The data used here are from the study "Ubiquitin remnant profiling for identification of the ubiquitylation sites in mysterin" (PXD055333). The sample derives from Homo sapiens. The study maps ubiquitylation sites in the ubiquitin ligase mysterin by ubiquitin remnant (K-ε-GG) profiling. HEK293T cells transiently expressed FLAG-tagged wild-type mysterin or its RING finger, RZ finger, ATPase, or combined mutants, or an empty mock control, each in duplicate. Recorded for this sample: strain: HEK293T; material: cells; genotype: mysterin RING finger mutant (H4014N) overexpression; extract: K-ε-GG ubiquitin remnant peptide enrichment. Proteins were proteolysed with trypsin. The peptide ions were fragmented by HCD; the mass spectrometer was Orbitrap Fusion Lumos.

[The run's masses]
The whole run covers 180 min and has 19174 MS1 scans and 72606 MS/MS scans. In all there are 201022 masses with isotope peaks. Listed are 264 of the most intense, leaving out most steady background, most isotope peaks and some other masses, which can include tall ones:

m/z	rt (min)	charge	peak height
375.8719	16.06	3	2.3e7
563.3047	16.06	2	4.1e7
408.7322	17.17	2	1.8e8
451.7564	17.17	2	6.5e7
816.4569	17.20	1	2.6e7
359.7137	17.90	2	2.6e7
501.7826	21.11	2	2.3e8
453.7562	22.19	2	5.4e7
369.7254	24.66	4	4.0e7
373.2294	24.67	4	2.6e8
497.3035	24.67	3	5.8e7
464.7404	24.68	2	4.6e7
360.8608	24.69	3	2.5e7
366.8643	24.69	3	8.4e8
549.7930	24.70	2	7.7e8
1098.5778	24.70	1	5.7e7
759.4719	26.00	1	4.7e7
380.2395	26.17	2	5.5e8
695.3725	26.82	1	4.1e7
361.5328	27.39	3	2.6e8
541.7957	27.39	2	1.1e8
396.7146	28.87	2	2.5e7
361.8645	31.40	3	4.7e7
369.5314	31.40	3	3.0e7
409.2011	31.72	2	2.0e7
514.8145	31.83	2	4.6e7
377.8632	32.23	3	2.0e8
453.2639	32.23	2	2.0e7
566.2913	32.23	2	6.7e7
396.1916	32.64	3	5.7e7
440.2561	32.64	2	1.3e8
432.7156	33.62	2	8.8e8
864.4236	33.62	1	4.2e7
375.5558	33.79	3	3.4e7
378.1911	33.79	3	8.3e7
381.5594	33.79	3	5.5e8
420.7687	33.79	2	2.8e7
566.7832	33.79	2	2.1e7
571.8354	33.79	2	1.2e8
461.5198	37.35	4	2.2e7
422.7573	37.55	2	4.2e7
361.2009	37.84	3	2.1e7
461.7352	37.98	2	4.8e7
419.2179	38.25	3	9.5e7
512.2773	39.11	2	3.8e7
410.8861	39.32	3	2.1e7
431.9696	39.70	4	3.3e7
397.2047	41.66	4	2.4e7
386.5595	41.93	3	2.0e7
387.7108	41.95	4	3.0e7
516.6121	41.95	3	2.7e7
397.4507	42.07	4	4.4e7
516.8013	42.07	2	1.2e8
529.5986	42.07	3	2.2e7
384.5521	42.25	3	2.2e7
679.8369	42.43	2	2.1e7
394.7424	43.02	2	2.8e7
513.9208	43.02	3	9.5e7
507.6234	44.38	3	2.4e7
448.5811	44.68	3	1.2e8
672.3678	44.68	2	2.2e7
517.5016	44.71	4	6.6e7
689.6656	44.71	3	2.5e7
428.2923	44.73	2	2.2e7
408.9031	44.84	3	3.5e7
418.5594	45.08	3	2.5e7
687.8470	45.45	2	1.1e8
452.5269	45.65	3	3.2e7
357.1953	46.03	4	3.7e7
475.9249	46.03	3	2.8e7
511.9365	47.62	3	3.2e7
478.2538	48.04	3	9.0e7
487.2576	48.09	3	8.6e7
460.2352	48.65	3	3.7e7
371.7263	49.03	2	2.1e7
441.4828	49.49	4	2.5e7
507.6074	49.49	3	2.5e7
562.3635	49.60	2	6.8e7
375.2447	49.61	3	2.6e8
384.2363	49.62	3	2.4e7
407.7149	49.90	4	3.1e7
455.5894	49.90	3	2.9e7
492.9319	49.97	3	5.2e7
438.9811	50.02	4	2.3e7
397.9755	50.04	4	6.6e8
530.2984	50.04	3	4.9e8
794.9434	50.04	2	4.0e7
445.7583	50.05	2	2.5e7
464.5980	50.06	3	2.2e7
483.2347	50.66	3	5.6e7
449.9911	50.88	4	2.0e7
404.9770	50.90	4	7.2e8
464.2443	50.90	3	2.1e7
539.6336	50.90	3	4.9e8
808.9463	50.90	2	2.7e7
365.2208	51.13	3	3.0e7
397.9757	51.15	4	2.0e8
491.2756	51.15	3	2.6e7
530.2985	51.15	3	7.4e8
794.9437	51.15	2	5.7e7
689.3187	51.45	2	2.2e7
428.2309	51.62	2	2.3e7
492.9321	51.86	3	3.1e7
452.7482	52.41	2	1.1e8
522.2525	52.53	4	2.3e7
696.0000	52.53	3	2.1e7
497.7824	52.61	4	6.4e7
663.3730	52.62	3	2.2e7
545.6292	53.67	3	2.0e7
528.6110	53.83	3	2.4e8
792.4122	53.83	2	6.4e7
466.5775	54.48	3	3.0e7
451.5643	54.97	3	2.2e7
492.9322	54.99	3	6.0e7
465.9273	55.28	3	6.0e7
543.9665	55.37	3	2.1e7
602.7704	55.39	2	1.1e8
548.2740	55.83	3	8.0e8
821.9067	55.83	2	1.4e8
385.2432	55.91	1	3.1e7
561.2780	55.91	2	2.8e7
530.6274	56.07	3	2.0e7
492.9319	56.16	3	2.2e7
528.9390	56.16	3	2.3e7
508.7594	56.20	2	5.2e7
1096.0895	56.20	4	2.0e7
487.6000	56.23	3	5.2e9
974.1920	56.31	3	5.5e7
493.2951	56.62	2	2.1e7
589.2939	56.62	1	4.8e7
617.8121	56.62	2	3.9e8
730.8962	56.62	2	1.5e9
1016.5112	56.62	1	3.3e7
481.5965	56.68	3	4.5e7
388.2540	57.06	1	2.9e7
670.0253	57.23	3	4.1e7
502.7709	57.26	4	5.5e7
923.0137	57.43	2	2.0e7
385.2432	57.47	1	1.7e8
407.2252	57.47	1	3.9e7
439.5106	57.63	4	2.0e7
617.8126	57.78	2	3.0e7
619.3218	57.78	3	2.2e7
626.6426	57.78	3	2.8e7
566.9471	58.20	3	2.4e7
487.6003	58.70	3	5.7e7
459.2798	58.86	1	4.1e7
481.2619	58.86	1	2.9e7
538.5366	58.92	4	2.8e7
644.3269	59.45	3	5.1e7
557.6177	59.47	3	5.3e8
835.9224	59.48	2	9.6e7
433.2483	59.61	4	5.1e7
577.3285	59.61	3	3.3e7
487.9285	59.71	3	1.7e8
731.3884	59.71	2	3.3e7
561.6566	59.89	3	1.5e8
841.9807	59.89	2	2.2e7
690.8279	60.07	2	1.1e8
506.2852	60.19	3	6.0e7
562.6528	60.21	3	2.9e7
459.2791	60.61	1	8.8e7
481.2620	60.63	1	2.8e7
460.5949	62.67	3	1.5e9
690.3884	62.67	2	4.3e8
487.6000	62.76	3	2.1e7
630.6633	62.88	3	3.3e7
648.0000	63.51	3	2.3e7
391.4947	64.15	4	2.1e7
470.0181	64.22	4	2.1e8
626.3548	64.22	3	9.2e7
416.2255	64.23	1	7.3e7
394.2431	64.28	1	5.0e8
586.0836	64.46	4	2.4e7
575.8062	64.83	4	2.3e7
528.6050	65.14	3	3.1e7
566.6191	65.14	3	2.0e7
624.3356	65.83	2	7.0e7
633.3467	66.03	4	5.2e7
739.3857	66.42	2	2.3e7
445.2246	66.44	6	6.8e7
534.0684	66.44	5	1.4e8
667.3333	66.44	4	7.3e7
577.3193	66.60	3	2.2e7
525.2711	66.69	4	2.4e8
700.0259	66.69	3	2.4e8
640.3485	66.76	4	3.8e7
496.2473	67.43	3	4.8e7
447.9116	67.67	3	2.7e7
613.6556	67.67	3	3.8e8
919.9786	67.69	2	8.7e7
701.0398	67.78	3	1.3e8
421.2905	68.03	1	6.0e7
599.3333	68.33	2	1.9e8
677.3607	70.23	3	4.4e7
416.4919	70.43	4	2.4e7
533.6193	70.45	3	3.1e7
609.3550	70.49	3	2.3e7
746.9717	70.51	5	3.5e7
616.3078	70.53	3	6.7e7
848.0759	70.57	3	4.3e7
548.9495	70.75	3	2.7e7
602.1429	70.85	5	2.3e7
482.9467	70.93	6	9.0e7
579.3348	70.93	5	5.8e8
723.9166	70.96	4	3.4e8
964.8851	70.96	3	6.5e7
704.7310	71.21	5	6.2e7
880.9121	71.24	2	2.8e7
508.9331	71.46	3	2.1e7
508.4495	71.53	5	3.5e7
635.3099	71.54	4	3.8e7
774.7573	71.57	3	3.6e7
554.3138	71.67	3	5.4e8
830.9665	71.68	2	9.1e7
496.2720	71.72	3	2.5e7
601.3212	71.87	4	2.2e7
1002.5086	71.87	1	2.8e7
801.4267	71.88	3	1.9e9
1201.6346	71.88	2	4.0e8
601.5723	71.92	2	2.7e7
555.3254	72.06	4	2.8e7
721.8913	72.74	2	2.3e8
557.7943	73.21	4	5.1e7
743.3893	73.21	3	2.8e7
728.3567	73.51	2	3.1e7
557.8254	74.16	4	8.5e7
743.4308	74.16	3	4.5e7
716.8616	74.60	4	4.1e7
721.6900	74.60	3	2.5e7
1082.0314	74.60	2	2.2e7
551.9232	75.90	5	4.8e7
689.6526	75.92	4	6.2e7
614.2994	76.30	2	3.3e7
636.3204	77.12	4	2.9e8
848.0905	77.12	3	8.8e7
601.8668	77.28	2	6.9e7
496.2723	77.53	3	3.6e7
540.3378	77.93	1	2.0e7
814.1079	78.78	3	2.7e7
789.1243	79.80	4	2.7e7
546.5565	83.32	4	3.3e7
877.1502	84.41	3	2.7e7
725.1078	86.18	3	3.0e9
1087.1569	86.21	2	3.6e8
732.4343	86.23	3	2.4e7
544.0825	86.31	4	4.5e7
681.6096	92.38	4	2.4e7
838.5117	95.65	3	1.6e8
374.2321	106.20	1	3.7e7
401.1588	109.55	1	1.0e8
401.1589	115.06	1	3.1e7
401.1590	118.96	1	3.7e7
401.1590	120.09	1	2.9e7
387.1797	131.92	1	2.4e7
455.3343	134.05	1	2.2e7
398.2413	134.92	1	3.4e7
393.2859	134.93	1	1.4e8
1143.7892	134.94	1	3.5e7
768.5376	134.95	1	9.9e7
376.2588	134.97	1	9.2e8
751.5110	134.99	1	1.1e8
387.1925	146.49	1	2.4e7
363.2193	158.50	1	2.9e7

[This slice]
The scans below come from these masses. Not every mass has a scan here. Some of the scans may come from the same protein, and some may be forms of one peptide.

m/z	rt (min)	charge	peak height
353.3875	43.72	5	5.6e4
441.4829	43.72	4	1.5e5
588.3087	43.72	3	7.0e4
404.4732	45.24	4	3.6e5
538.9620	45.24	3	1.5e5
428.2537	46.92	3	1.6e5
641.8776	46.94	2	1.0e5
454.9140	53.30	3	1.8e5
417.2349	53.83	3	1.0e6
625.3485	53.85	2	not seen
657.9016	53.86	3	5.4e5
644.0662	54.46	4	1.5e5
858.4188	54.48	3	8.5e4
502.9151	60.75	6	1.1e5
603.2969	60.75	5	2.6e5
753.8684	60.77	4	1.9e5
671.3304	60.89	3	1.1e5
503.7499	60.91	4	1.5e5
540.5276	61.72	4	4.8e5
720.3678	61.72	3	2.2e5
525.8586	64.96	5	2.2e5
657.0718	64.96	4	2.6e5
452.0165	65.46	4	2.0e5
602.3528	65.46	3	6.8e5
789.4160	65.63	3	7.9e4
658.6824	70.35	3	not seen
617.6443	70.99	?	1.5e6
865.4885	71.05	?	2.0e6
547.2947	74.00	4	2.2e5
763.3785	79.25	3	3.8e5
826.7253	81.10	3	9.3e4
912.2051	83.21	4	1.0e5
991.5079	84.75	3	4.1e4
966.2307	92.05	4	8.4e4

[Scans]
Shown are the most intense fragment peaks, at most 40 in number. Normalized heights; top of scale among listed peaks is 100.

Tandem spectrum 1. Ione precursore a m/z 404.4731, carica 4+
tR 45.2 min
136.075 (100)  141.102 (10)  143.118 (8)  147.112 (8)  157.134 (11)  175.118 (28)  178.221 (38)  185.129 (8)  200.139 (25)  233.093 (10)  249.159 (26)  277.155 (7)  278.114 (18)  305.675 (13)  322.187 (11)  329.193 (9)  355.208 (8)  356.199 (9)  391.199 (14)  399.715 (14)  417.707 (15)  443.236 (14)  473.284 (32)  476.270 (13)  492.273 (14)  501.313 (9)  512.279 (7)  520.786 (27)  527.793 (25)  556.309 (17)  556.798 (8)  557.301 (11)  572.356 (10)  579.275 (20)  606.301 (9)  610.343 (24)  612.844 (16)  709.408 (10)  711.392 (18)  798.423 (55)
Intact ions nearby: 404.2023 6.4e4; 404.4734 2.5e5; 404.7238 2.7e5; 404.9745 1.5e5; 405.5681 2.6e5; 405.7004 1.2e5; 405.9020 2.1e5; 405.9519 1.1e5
Candidates: {"LYNLAK[+114.0429]STHGQLR": 0.99}
From: Deubiquitinating protein VCPIP1 (VCPIP1, Q96JH7)
Fragment annotation: {"imm. Y": 136.08, "LA-CO internal": 157.13, "y1+": 175.12, "LA internal": 185.13, "a2+": 249.16, "b2+": 277.16, "YN internal": 278.11, "y5++": 305.68, "y6++": 356.20, "b3+": 391.20, "y7++": 399.72, "b11+++": 443.24, "y4+": 473.28, "y8++": 520.79, "y9++": 556.31, "y5+": 610.34, "y10++": 612.84, "y6+": 711.39, "y7+": 798.42}

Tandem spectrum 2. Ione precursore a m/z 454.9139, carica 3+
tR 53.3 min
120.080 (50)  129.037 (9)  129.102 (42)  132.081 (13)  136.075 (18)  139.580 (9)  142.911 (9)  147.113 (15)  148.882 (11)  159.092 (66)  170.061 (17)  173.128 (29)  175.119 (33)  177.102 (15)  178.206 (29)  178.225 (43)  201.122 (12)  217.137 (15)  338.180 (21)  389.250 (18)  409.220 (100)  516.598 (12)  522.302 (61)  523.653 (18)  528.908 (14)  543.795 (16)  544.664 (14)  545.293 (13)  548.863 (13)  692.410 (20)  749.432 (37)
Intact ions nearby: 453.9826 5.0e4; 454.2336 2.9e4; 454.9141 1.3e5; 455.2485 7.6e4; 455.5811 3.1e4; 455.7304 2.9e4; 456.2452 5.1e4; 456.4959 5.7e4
Candidates: {"WANK[+114.0429]GGLIAYR": 0.99}
From: Inositol polyphosphate 1-phosphatase (INPP1, P49441)
Fragment annotation: {"imm. Y": 136.08, "imm. W": 159.09, "y1+": 175.12, "y2+": 338.18, "y3+": 409.22, "y4+": 522.30, "y6+": 692.41, "y7+": 749.43}

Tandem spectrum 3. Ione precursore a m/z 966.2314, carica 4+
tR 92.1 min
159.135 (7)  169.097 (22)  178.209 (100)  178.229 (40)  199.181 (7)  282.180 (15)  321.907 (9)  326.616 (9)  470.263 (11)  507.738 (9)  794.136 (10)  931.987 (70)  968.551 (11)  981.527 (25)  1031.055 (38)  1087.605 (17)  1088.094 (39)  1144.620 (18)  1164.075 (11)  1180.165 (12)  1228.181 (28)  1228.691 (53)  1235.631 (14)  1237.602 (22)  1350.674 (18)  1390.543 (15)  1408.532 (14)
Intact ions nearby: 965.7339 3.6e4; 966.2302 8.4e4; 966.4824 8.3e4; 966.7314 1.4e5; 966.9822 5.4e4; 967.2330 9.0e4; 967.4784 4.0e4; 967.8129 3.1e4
Candidates: {"INSNYEFC[+57.0215]DTYPAIIVVPTSVKDDDLSK[+114.0429]VAAFR": 0.55, "other": 0.45}
From: Phosphatidylinositol-3-phosphate phosphatase MTMR1 (MTMR1, Q13613), if the peptide is right
Fragment annotation: {"PAI internal": 282.18, "y16++": 931.99, "y17++": 981.53, "y18++": 1031.06, "y19++": 1087.61, "y22++": 1228.18, "y22++ iso1": 1228.69, "y10+": 1235.63, "y11+": 1350.67, "b11-NH3+": 1390.54}

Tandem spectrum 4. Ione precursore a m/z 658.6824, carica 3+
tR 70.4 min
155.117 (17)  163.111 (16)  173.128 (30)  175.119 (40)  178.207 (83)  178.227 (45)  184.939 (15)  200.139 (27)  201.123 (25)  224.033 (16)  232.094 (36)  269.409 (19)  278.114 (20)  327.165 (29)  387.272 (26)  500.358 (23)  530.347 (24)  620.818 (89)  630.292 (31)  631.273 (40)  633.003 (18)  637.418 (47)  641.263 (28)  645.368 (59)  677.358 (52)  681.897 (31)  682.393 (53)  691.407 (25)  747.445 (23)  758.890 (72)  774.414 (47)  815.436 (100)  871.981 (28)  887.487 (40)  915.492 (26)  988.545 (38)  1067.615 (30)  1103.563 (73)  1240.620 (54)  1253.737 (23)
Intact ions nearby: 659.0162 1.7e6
Candidates: {"SGSLLYLHDTLEDIK[+114.0429]R": 0.99}
From: Deubiquitinating protein VCPIP1 (VCPIP1, Q96JH7)
Fragment annotation: {"SL-CO internal": 173.13, "y1+": 175.12, "SL internal": 201.12, "b3+": 232.09, "b4-H2O+": 327.17, "y3+": 530.35, "y9++": 620.82, "y4+": 645.37, "y10++": 677.36, "y11++": 758.89, "y5+": 774.41, "y12++": 815.44, "y13++": 871.98, "y6+": 887.49, "y14++": 915.49, "y7+": 988.55, "y8+": 1103.56, "y9+": 1240.62}

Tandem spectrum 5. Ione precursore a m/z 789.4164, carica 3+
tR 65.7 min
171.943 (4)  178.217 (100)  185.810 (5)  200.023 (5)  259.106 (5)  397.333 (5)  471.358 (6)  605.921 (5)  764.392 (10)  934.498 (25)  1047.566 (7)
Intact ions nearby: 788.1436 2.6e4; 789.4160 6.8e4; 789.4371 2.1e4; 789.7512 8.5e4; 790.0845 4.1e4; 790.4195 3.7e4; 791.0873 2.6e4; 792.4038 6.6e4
Candidates: {"LAYKQEEQSK[+114.0429]LGIFENLNK": 0.30, "LAYK[+114.0429]QEEQSKLGIFENLNK": 0.30, "other": 0.40}
The fragments leave the site open.
From: Phosphatidylinositol-3-phosphate phosphatase MTMR1 (MTMR1, Q13613), if the peptide is right
Fragment annotation for the leading candidate: {"y6+": 764.39, "y8+": 934.50, "y9+": 1047.57}

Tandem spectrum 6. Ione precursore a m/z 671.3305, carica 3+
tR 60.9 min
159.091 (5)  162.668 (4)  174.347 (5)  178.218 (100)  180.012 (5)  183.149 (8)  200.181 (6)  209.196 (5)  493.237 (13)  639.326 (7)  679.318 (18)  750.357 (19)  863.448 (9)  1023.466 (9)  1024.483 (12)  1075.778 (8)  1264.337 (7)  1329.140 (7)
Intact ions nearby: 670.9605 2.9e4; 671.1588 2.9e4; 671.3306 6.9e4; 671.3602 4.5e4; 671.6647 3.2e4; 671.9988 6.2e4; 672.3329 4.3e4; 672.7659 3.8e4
Candidates: {"DGHLNK[+114.0429]PIC[+57.0215]IAWSSSGR": 0.90}
From: Deubiquitinating protein VCPIP1 (VCPIP1, Q96JH7)
Fragment annotation: {"imm. W": 159.09, "y5+": 493.24, "y6+": 679.32, "y7+": 750.36, "y8+": 863.45, "y9+": 1023.47}

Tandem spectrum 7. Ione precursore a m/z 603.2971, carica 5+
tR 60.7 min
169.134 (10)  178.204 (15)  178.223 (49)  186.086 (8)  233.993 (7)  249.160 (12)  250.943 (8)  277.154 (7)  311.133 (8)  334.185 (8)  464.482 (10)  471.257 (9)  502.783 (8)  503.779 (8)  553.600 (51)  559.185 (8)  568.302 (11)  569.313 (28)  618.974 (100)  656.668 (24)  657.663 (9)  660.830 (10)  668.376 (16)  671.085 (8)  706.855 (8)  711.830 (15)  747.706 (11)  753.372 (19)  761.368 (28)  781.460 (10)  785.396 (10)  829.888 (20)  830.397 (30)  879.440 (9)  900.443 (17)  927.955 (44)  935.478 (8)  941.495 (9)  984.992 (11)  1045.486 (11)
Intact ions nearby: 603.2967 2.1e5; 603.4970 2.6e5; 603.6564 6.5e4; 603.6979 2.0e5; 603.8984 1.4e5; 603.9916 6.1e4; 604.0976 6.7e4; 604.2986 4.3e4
Candidates: {"ANK[+114.0429]SQEC[+57.0215]LIPVHVDGDGHC[+57.0215]LVHAVSR": 0.99}
From: Deubiquitinating protein VCPIP1 (VCPIP1, Q96JH7)
Fragment annotation: {"b2+": 186.09, "PVH internal": 334.19, "y8++": 471.26, "y15+++": 553.60, "y10++": 568.30, "y5+": 569.31, "y17+++": 618.97, "y18+++": 656.67, "y6+": 668.38, "y13++": 711.83, "y20+++": 747.71, "y14++": 761.37, "y7+": 781.46, "y15++": 829.89, "y15++ iso1": 830.40, "y16++": 879.44, "y17++": 927.96, "y8+": 941.50, "b8+": 1045.49}

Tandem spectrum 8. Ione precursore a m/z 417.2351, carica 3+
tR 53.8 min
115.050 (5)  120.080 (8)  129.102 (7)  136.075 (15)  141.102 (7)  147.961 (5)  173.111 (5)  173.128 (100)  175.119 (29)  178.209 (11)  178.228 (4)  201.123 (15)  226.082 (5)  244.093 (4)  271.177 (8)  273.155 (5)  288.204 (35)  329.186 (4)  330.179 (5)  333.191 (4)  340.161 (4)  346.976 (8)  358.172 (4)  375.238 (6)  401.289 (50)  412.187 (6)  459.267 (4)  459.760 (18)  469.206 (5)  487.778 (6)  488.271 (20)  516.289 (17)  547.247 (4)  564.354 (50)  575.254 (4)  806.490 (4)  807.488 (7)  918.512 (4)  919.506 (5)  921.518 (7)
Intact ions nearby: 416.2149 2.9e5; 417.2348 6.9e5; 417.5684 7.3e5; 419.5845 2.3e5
Candidates: {"SLQDK[+114.0429]YLLR": 0.99}
From: Deubiquitinating protein VCPIP1 (VCPIP1, Q96JH7)
Fragment annotation: {"imm. Y": 136.08, "a2+": 173.13, "y1+": 175.12, "b2+": 201.12, "QD internal": 244.09, "y2-NH3+": 271.18, "y2+": 288.20, "b3+": 329.19, "DK[+114.0429]-CO internal": 330.18, "DK[+114.0429] internal": 358.17, "y3+": 401.29, "y7-H2O++": 516.29, "y4+": 564.35, "y5+": 806.49, "y6+": 921.52}

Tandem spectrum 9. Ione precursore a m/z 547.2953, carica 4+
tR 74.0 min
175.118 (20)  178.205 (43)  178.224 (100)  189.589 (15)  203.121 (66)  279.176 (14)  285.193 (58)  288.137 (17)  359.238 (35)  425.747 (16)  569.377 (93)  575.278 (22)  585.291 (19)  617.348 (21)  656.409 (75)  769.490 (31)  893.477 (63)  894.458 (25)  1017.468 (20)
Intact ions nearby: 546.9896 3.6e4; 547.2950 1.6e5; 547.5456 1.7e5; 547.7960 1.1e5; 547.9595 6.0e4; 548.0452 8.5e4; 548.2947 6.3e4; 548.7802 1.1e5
Candidates: {"VMGLSNYHC[+57.0215]K[+114.0429]LLSPILAR": 0.90}
From: Deubiquitinating protein VCPIP1 (VCPIP1, Q96JH7)
Fragment annotation: {"y1+": 175.12, "a2+": 203.12, "y5++": 285.19, "b3+": 288.14, "y3+": 359.24, "y5+": 569.38, "y6+": 656.41, "y7+": 769.49, "y14++": 893.48}

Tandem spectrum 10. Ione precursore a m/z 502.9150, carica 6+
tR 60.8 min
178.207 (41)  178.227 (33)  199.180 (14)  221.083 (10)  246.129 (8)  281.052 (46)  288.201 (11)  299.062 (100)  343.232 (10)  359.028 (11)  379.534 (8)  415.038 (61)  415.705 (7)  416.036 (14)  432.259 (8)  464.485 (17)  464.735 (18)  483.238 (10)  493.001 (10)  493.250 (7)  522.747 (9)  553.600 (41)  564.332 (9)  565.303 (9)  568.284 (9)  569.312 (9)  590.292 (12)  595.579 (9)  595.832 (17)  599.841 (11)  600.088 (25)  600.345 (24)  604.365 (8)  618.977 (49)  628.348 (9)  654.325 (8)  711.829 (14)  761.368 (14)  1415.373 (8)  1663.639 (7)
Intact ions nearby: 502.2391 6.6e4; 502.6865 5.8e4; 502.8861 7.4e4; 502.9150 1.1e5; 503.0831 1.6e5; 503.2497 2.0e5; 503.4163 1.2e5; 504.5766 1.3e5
The same neutral mass as scan 7, at another charge and at about the same time. The peaks in common include that scan's y5+, y13++, y14++, y15+++ and y17+++.
Candidates: {"ANK[+114.0429]SQEC[+57.0215]LIPVHVDGDGHC[+57.0215]LVHAVSR": 0.90}
From: Deubiquitinating protein VCPIP1 (VCPIP1, Q96JH7)
Fragment annotation: {"y4+": 432.26, "y15+++": 553.60, "y10++": 568.28, "y5+": 569.31, "y17+++": 618.98, "y12++": 654.33, "y13++": 711.83, "y14++": 761.37}

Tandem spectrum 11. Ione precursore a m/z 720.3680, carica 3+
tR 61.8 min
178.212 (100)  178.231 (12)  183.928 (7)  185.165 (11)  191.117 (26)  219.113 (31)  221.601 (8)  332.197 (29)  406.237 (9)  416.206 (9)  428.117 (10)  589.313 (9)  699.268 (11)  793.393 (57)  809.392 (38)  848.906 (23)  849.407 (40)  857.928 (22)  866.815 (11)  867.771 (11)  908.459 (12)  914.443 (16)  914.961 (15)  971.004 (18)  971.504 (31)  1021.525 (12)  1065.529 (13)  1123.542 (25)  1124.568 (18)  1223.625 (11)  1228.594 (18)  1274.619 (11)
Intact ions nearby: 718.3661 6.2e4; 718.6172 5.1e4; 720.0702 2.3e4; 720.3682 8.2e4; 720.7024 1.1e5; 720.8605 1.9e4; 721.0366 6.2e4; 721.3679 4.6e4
Candidates: {"AFLIEPEHVNTVGYGK[+114.0429]DR": 0.90}
From: Deubiquitinating protein VCPIP1 (VCPIP1, Q96JH7)
Fragment annotation: {"a2+": 191.12, "b2+": 219.11, "b3+": 332.20, "y4+": 589.31, "y13++": 793.39, "y6+": 809.39, "y14-H2O++": 848.91, "y14-NH3++": 849.41, "y7+": 908.46, "y15++": 914.44, "y16++": 971.00, "y16++ iso1": 971.50, "y9+": 1123.54}

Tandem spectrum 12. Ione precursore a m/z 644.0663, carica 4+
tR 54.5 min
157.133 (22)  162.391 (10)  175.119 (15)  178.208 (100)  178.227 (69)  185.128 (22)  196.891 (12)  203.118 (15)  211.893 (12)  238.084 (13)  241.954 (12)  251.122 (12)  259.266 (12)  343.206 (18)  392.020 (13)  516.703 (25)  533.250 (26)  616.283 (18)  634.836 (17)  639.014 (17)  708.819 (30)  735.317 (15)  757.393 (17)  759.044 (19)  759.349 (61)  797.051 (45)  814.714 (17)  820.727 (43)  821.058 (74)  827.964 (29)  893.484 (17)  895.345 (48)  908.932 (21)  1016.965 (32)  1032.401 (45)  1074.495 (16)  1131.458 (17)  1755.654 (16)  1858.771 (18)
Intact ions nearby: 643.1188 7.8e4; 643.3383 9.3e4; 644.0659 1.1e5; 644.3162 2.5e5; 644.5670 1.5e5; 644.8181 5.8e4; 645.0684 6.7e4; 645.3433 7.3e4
Candidates: {"IADKIESGK[+114.0429]TSVVVHC[+57.0215]SDGWDR": 0.98}
From: Phosphatidylinositol-3-phosphate phosphatase MTMR1 (MTMR1, Q13613)
Fragment annotation: {"a2+": 157.13, "y1+": 175.12, "b2+": 185.13, "y8++": 516.70, "y4+": 533.25, "y12++": 708.82, "y6+": 735.32, "y13++": 759.35, "y20+++": 797.05, "y21+++": 820.73, "y21+++ iso1": 821.06, "y7+": 895.35, "y15++": 908.93, "y17++": 1016.97, "y8+": 1032.40, "y9+": 1131.46}

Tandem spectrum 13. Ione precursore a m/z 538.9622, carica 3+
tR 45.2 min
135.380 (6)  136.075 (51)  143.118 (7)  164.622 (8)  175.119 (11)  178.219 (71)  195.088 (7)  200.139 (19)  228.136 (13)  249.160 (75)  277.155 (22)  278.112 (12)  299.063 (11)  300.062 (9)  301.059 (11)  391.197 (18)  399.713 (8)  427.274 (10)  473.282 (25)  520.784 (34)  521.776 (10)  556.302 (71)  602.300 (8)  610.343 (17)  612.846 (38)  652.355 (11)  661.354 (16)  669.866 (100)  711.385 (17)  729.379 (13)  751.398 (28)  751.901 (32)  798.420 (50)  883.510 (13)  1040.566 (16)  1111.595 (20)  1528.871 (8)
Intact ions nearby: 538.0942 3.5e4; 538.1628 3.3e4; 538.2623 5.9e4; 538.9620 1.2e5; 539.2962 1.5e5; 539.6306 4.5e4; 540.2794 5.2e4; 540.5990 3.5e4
The same neutral mass as scan 1, in a different charge state and at about the same time. The peaks in common include that scan's y4+, y5+, y6+, y7+, y7++, y8++, y9++ and y10++.
Candidates: {"LYNLAK[+114.0429]STHGQLR": 0.99}
From: Deubiquitinating protein VCPIP1 (VCPIP1, Q96JH7)
Fragment annotation: {"imm. Y": 136.08, "y1+": 175.12, "HG internal": 195.09, "NL-CO internal": 200.14, "NL internal": 228.14, "a2+": 249.16, "b2+": 277.16, "YN internal": 278.11, "b3+": 391.20, "y7++": 399.71, "y4+": 473.28, "y8++": 520.78, "y9++": 556.30, "y5+": 610.34, "y10++": 612.85, "y11-NH3++": 661.35, "y11++": 669.87, "y6+": 711.39, "y12++": 751.40, "y12++ iso1": 751.90, "y7+": 798.42, "y8+": 1040.57, "y9+": 1111.60}

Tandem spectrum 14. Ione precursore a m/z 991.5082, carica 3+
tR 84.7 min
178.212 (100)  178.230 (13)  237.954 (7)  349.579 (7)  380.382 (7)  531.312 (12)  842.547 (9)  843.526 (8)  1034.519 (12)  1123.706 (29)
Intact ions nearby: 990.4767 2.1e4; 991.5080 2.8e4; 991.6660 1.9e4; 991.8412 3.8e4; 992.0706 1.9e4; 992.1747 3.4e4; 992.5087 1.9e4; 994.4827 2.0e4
Candidates: {"ISK[+114.0429]INSNYEFC[+57.0215]DTYPAIIVVPTSVK": 0.60, "other": 0.40}
From: Phosphatidylinositol-3-phosphate phosphatase MTMR1 (MTMR1, Q13613), if the peptide is right
Fragment annotation: {"y5+": 531.31, "y8+": 842.55, "b8+": 1034.52, "y11+": 1123.71}

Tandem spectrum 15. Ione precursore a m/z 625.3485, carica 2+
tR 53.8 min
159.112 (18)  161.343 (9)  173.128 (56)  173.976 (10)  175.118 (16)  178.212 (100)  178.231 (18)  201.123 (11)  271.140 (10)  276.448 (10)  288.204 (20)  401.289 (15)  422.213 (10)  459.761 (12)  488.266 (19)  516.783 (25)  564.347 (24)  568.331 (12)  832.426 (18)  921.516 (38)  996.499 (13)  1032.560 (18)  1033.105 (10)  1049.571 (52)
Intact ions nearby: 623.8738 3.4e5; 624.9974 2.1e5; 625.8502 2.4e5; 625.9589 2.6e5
Same neutral mass as scan 8, in a different charge state and at about the same time. The peaks in common include that scan's b2+, y1+, y2+, y3+, y4+ and y6+.
Candidates: {"SLQDK[+114.0429]YLLR": 0.99}
From: Deubiquitinating protein VCPIP1 (VCPIP1, Q96JH7)
Fragment annotation: {"a2+": 173.13, "y1+": 175.12, "b2+": 201.12, "y2+": 288.20, "y3+": 401.29, "y7-NH3++": 516.78, "y4+": 564.35, "y6+": 921.52, "y7-NH3+": 1032.56, "y7+": 1049.57}

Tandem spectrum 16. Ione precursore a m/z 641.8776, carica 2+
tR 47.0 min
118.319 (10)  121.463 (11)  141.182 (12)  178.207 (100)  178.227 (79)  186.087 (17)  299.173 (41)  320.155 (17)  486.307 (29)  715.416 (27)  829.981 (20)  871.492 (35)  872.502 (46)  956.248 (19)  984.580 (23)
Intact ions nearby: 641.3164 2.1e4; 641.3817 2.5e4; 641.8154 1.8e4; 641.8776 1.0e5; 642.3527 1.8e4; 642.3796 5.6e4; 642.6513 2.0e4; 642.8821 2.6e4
Candidates: {"NALLGVTGAPK[+114.0429]K": 0.85, "other": 0.15}
From: Deubiquitinating protein VCPIP1 (VCPIP1, Q96JH7)
Fragment annotation: {"b2+": 186.09, "b3+": 299.17, "y3+": 486.31, "y6+": 715.42, "y8+": 871.49, "y9+": 984.58}

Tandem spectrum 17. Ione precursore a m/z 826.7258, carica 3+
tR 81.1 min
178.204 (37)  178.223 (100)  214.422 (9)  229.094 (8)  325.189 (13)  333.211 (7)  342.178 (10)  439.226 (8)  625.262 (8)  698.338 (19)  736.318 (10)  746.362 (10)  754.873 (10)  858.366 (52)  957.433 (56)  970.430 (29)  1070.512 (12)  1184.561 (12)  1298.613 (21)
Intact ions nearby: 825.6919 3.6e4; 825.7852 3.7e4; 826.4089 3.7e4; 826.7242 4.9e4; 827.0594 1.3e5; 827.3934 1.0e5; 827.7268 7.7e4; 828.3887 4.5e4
Candidates: {"TDK[+114.0429]NYSFPLNNLVC[+57.0215]SYDSVK": 0.90}
From: Deubiquitinating protein VCPIP1 (VCPIP1, Q96JH7)
Fragment annotation: {"NN internal": 229.09, "PLN internal": 325.19, "y3+": 333.21, "LNN internal": 342.18, "PLNN internal": 439.23, "y6+": 698.34, "b5+": 736.32, "y13-NH3++": 746.36, "y13++": 754.87, "y7+": 858.37, "y8+": 957.43, "b7+": 970.43, "y9+": 1070.51, "y10+": 1184.56, "y11+": 1298.61}

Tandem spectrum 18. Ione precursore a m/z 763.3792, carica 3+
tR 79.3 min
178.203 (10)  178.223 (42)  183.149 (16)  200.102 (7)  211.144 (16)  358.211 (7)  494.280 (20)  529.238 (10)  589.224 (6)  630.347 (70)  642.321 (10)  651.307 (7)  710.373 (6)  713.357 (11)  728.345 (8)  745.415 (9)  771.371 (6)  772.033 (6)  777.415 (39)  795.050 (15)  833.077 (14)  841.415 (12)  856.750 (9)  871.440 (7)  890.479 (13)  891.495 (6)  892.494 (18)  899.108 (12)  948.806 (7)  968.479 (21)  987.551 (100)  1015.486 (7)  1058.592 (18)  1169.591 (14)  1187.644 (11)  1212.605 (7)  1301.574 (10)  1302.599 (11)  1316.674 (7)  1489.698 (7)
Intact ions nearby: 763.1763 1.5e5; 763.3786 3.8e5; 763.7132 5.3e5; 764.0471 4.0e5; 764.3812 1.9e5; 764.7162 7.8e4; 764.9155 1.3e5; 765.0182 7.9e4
Candidates: {"DGNK[+114.0429]LAQMEEAPLFPGESIK": 0.99}
From: Phosphatidylinositol-3-phosphate phosphatase MTMR1 (MTMR1, Q13613)
Fragment annotation: {"PL-CO internal": 183.15, "AQ internal": 200.10, "PL internal": 211.14, "PLF internal": 358.21, "y9++": 494.28, "b4+": 529.24, "y6+": 630.35, "b5+": 642.32, "b6+": 713.36, "y7+": 777.42, "b7+": 841.42, "y16-H2O++": 871.44, "y9+": 987.55, "y10+": 1058.59, "b11+": 1301.57, "y12+": 1316.67}

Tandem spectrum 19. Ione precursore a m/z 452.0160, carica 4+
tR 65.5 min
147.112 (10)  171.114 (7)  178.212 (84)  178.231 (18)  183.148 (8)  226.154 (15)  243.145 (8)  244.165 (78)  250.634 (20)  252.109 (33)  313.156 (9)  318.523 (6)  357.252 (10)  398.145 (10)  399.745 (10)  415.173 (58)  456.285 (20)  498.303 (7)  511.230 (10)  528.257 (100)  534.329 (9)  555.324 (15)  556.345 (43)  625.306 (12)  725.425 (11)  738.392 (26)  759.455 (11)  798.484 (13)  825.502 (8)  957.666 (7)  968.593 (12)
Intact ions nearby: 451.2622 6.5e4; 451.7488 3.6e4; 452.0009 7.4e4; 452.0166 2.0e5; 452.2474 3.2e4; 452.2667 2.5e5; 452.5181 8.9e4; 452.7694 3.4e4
Candidates: {"NHYIPLVGIK[+114.0429]GAALPK": 0.99}
From: Deubiquitinating protein VCPIP1 (VCPIP1, Q96JH7)
Fragment annotation: {"y1+": 147.11, "GI internal": 171.11, "y2-H2O+": 226.15, "y2+": 244.17, "b2+": 252.11, "b5++": 313.16, "y3+": 357.25, "b3-NH3+": 398.15, "y7++": 399.75, "b3+": 415.17, "y8++": 456.29, "b4-NH3+": 511.23, "b4+": 528.26, "y10++": 534.33, "y6+": 556.35, "b5+": 625.31, "b6+": 738.39, "y7+": 798.48, "y9+": 968.59}

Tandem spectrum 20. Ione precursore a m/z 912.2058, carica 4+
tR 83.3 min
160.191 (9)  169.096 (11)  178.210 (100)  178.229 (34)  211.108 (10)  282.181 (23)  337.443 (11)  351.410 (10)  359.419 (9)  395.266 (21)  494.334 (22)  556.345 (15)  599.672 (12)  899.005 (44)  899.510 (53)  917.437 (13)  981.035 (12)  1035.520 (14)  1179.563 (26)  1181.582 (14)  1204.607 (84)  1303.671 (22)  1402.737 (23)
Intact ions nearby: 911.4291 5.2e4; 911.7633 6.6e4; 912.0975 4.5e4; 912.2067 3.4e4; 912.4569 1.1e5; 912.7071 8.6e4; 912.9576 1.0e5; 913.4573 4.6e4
Candidates: {"ISK[+114.0429]INSNYEFC[+57.0215]DTYPAIIVVPTSVKDDDLSK": 0.60, "other": 0.40}
From: Phosphatidylinositol-3-phosphate phosphatase MTMR1 (MTMR1, Q13613), if the peptide is right
Fragment annotation: {"PAI internal": 282.18, "PAII internal": 395.27, "PAIIV internal": 494.33, "b4+": 556.35, "y17+++": 599.67, "y17++": 899.01, "y17++ iso1": 899.51, "y11+": 1204.61, "y12+": 1303.67, "y13+": 1402.74}

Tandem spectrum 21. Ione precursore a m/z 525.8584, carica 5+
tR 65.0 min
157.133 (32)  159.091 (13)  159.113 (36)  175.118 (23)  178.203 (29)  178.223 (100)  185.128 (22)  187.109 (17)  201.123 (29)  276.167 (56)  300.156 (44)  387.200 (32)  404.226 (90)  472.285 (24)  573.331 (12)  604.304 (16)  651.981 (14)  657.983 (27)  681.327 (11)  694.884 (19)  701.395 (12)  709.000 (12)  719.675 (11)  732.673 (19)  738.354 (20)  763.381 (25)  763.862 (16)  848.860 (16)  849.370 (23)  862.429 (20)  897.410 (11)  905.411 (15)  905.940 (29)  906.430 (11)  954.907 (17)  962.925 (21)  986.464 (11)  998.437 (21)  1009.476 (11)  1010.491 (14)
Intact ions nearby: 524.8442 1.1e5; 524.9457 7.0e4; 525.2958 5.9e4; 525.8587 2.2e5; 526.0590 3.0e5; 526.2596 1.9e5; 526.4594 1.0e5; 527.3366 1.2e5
Candidates: {"IADLGNAC[+57.0215]WVHK[+114.0429]HFTEDIQTR": 0.99}
From: SRSF protein kinase 1 (SRPK1, Q96SB4) (or a close relative)
Fragment annotation: {"a2+": 157.13, "imm. W": 159.09, "y1+": 175.12, "b2+": 185.13, "y2+": 276.17, "b3+": 300.16, "y3-NH3+": 387.20, "y3+": 404.23, "y13+++": 604.30, "y15+++": 681.33, "y17+++": 738.35, "y11++": 763.38, "y7+": 862.43}

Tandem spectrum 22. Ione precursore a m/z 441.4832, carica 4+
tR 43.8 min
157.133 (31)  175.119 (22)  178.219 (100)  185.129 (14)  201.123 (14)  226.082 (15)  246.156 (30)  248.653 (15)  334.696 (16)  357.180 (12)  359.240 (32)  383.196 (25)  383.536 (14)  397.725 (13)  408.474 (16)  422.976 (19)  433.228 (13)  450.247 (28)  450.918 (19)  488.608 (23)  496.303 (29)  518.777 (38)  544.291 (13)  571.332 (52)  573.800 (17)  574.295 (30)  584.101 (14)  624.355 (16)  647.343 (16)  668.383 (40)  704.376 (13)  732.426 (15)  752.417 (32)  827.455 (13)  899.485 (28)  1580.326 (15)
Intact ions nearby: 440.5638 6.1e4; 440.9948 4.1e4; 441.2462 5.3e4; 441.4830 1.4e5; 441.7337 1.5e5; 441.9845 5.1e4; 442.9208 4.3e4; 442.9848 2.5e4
Candidates: {"ENLK[+114.0429]QHFQQHLAR": 0.99}
From: Deubiquitinating protein VCPIP1 (VCPIP1, Q96JH7)
Fragment annotation: {"y1+": 175.12, "b2-H2O+": 226.08, "y2+": 246.16, "y4++": 248.65, "b3+": 357.18, "y3+": 359.24, "y7++": 450.25, "y4+": 496.30, "y8++": 518.78, "y9-NH3++": 574.30, "y5+": 624.36, "y6+": 752.42, "y7+": 899.49}

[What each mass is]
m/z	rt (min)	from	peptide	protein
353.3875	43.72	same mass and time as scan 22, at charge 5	ENLK[+114.0429]QHFQQHLAR	VCPIP1
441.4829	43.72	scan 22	ENLK[+114.0429]QHFQQHLAR	VCPIP1
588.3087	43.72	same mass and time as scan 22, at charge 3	ENLK[+114.0429]QHFQQHLAR	VCPIP1
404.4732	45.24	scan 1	LYNLAK[+114.0429]STHGQLR	VCPIP1
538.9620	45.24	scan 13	LYNLAK[+114.0429]STHGQLR	VCPIP1
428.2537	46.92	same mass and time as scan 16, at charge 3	NALLGVTGAPK[+114.0429]K	VCPIP1
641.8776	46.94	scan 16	NALLGVTGAPK[+114.0429]K	VCPIP1
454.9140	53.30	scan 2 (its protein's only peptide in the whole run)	WANK[+114.0429]GGLIAYR	INPP1 (rests on one peptide)
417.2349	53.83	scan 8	SLQDK[+114.0429]YLLR	VCPIP1
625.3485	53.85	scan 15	SLQDK[+114.0429]YLLR	VCPIP1
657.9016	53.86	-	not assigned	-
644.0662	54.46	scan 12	IADKIESGK[+114.0429]TSVVVHC[+57.0215]SDGWDR	MTMR1
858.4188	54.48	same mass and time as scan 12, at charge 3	IADKIESGK[+114.0429]TSVVVHC[+57.0215]SDGWDR	MTMR1
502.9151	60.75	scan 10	ANK[+114.0429]SQEC[+57.0215]LIPVHVDGDGHC[+57.0215]LVHAVSR	VCPIP1
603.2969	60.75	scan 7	ANK[+114.0429]SQEC[+57.0215]LIPVHVDGDGHC[+57.0215]LVHAVSR	VCPIP1
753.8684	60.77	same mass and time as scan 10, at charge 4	ANK[+114.0429]SQEC[+57.0215]LIPVHVDGDGHC[+57.0215]LVHAVSR	VCPIP1
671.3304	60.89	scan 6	DGHLNK[+114.0429]PIC[+57.0215]IAWSSSGR	VCPIP1
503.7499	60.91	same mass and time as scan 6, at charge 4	DGHLNK[+114.0429]PIC[+57.0215]IAWSSSGR	VCPIP1
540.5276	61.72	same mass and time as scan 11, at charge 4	AFLIEPEHVNTVGYGK[+114.0429]DR	VCPIP1
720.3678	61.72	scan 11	AFLIEPEHVNTVGYGK[+114.0429]DR	VCPIP1
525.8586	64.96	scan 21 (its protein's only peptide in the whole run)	IADLGNAC[+57.0215]WVHK[+114.0429]HFTEDIQTR	SRPK1 (or a close relative) (rests on one peptide)
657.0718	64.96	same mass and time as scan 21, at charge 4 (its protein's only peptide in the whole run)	IADLGNAC[+57.0215]WVHK[+114.0429]HFTEDIQTR	SRPK1 (or a close relative) (rests on one peptide)
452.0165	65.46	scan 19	NHYIPLVGIK[+114.0429]GAALPK	VCPIP1
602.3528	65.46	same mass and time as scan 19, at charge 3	NHYIPLVGIK[+114.0429]GAALPK	VCPIP1
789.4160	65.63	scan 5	LAYKQEEQSK[+114.0429]LGIFENLNK (only a guess)	MTMR1, if the peptide is right
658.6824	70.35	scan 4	SGSLLYLHDTLEDIK[+114.0429]R	VCPIP1
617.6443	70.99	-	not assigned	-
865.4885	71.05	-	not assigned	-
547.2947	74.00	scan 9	VMGLSNYHC[+57.0215]K[+114.0429]LLSPILAR	VCPIP1
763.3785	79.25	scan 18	DGNK[+114.0429]LAQMEEAPLFPGESIK	MTMR1
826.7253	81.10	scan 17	TDK[+114.0429]NYSFPLNNLVC[+57.0215]SYDSVK	VCPIP1
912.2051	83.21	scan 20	ISK[+114.0429]INSNYEFC[+57.0215]DTYPAIIVVPTSVKDDDLSK (uncertain)	MTMR1, if the peptide is right
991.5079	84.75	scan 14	ISK[+114.0429]INSNYEFC[+57.0215]DTYPAIIVVPTSVK (uncertain)	MTMR1, if the peptide is right
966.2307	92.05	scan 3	INSNYEFC[+57.0215]DTYPAIIVVPTSVKDDDLSK[+114.0429]VAAFR (uncertain)	MTMR1, if the peptide is right

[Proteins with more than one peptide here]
- Scans 1, 4, 6, 7, 8, 9, 10, 11, 13, 15, 16, 17, 19 and 22: 11 peptides of Deubiquitinating protein VCPIP1 (VCPIP1, Q96JH7). These scans cover residues 101-112, 119-136, 167-226, 240-252, 336-368, 404-412 and 491-523 of its 1222 residues.
- Scans 12 and 18: 2 peptides of Phosphatidylinositol-3-phosphate phosphatase MTMR1 (MTMR1, Q13613). These scans cover residues 88-107 and 423-444 of its 665 residues. Scans 3, 5, 14 and 20 may belong here too.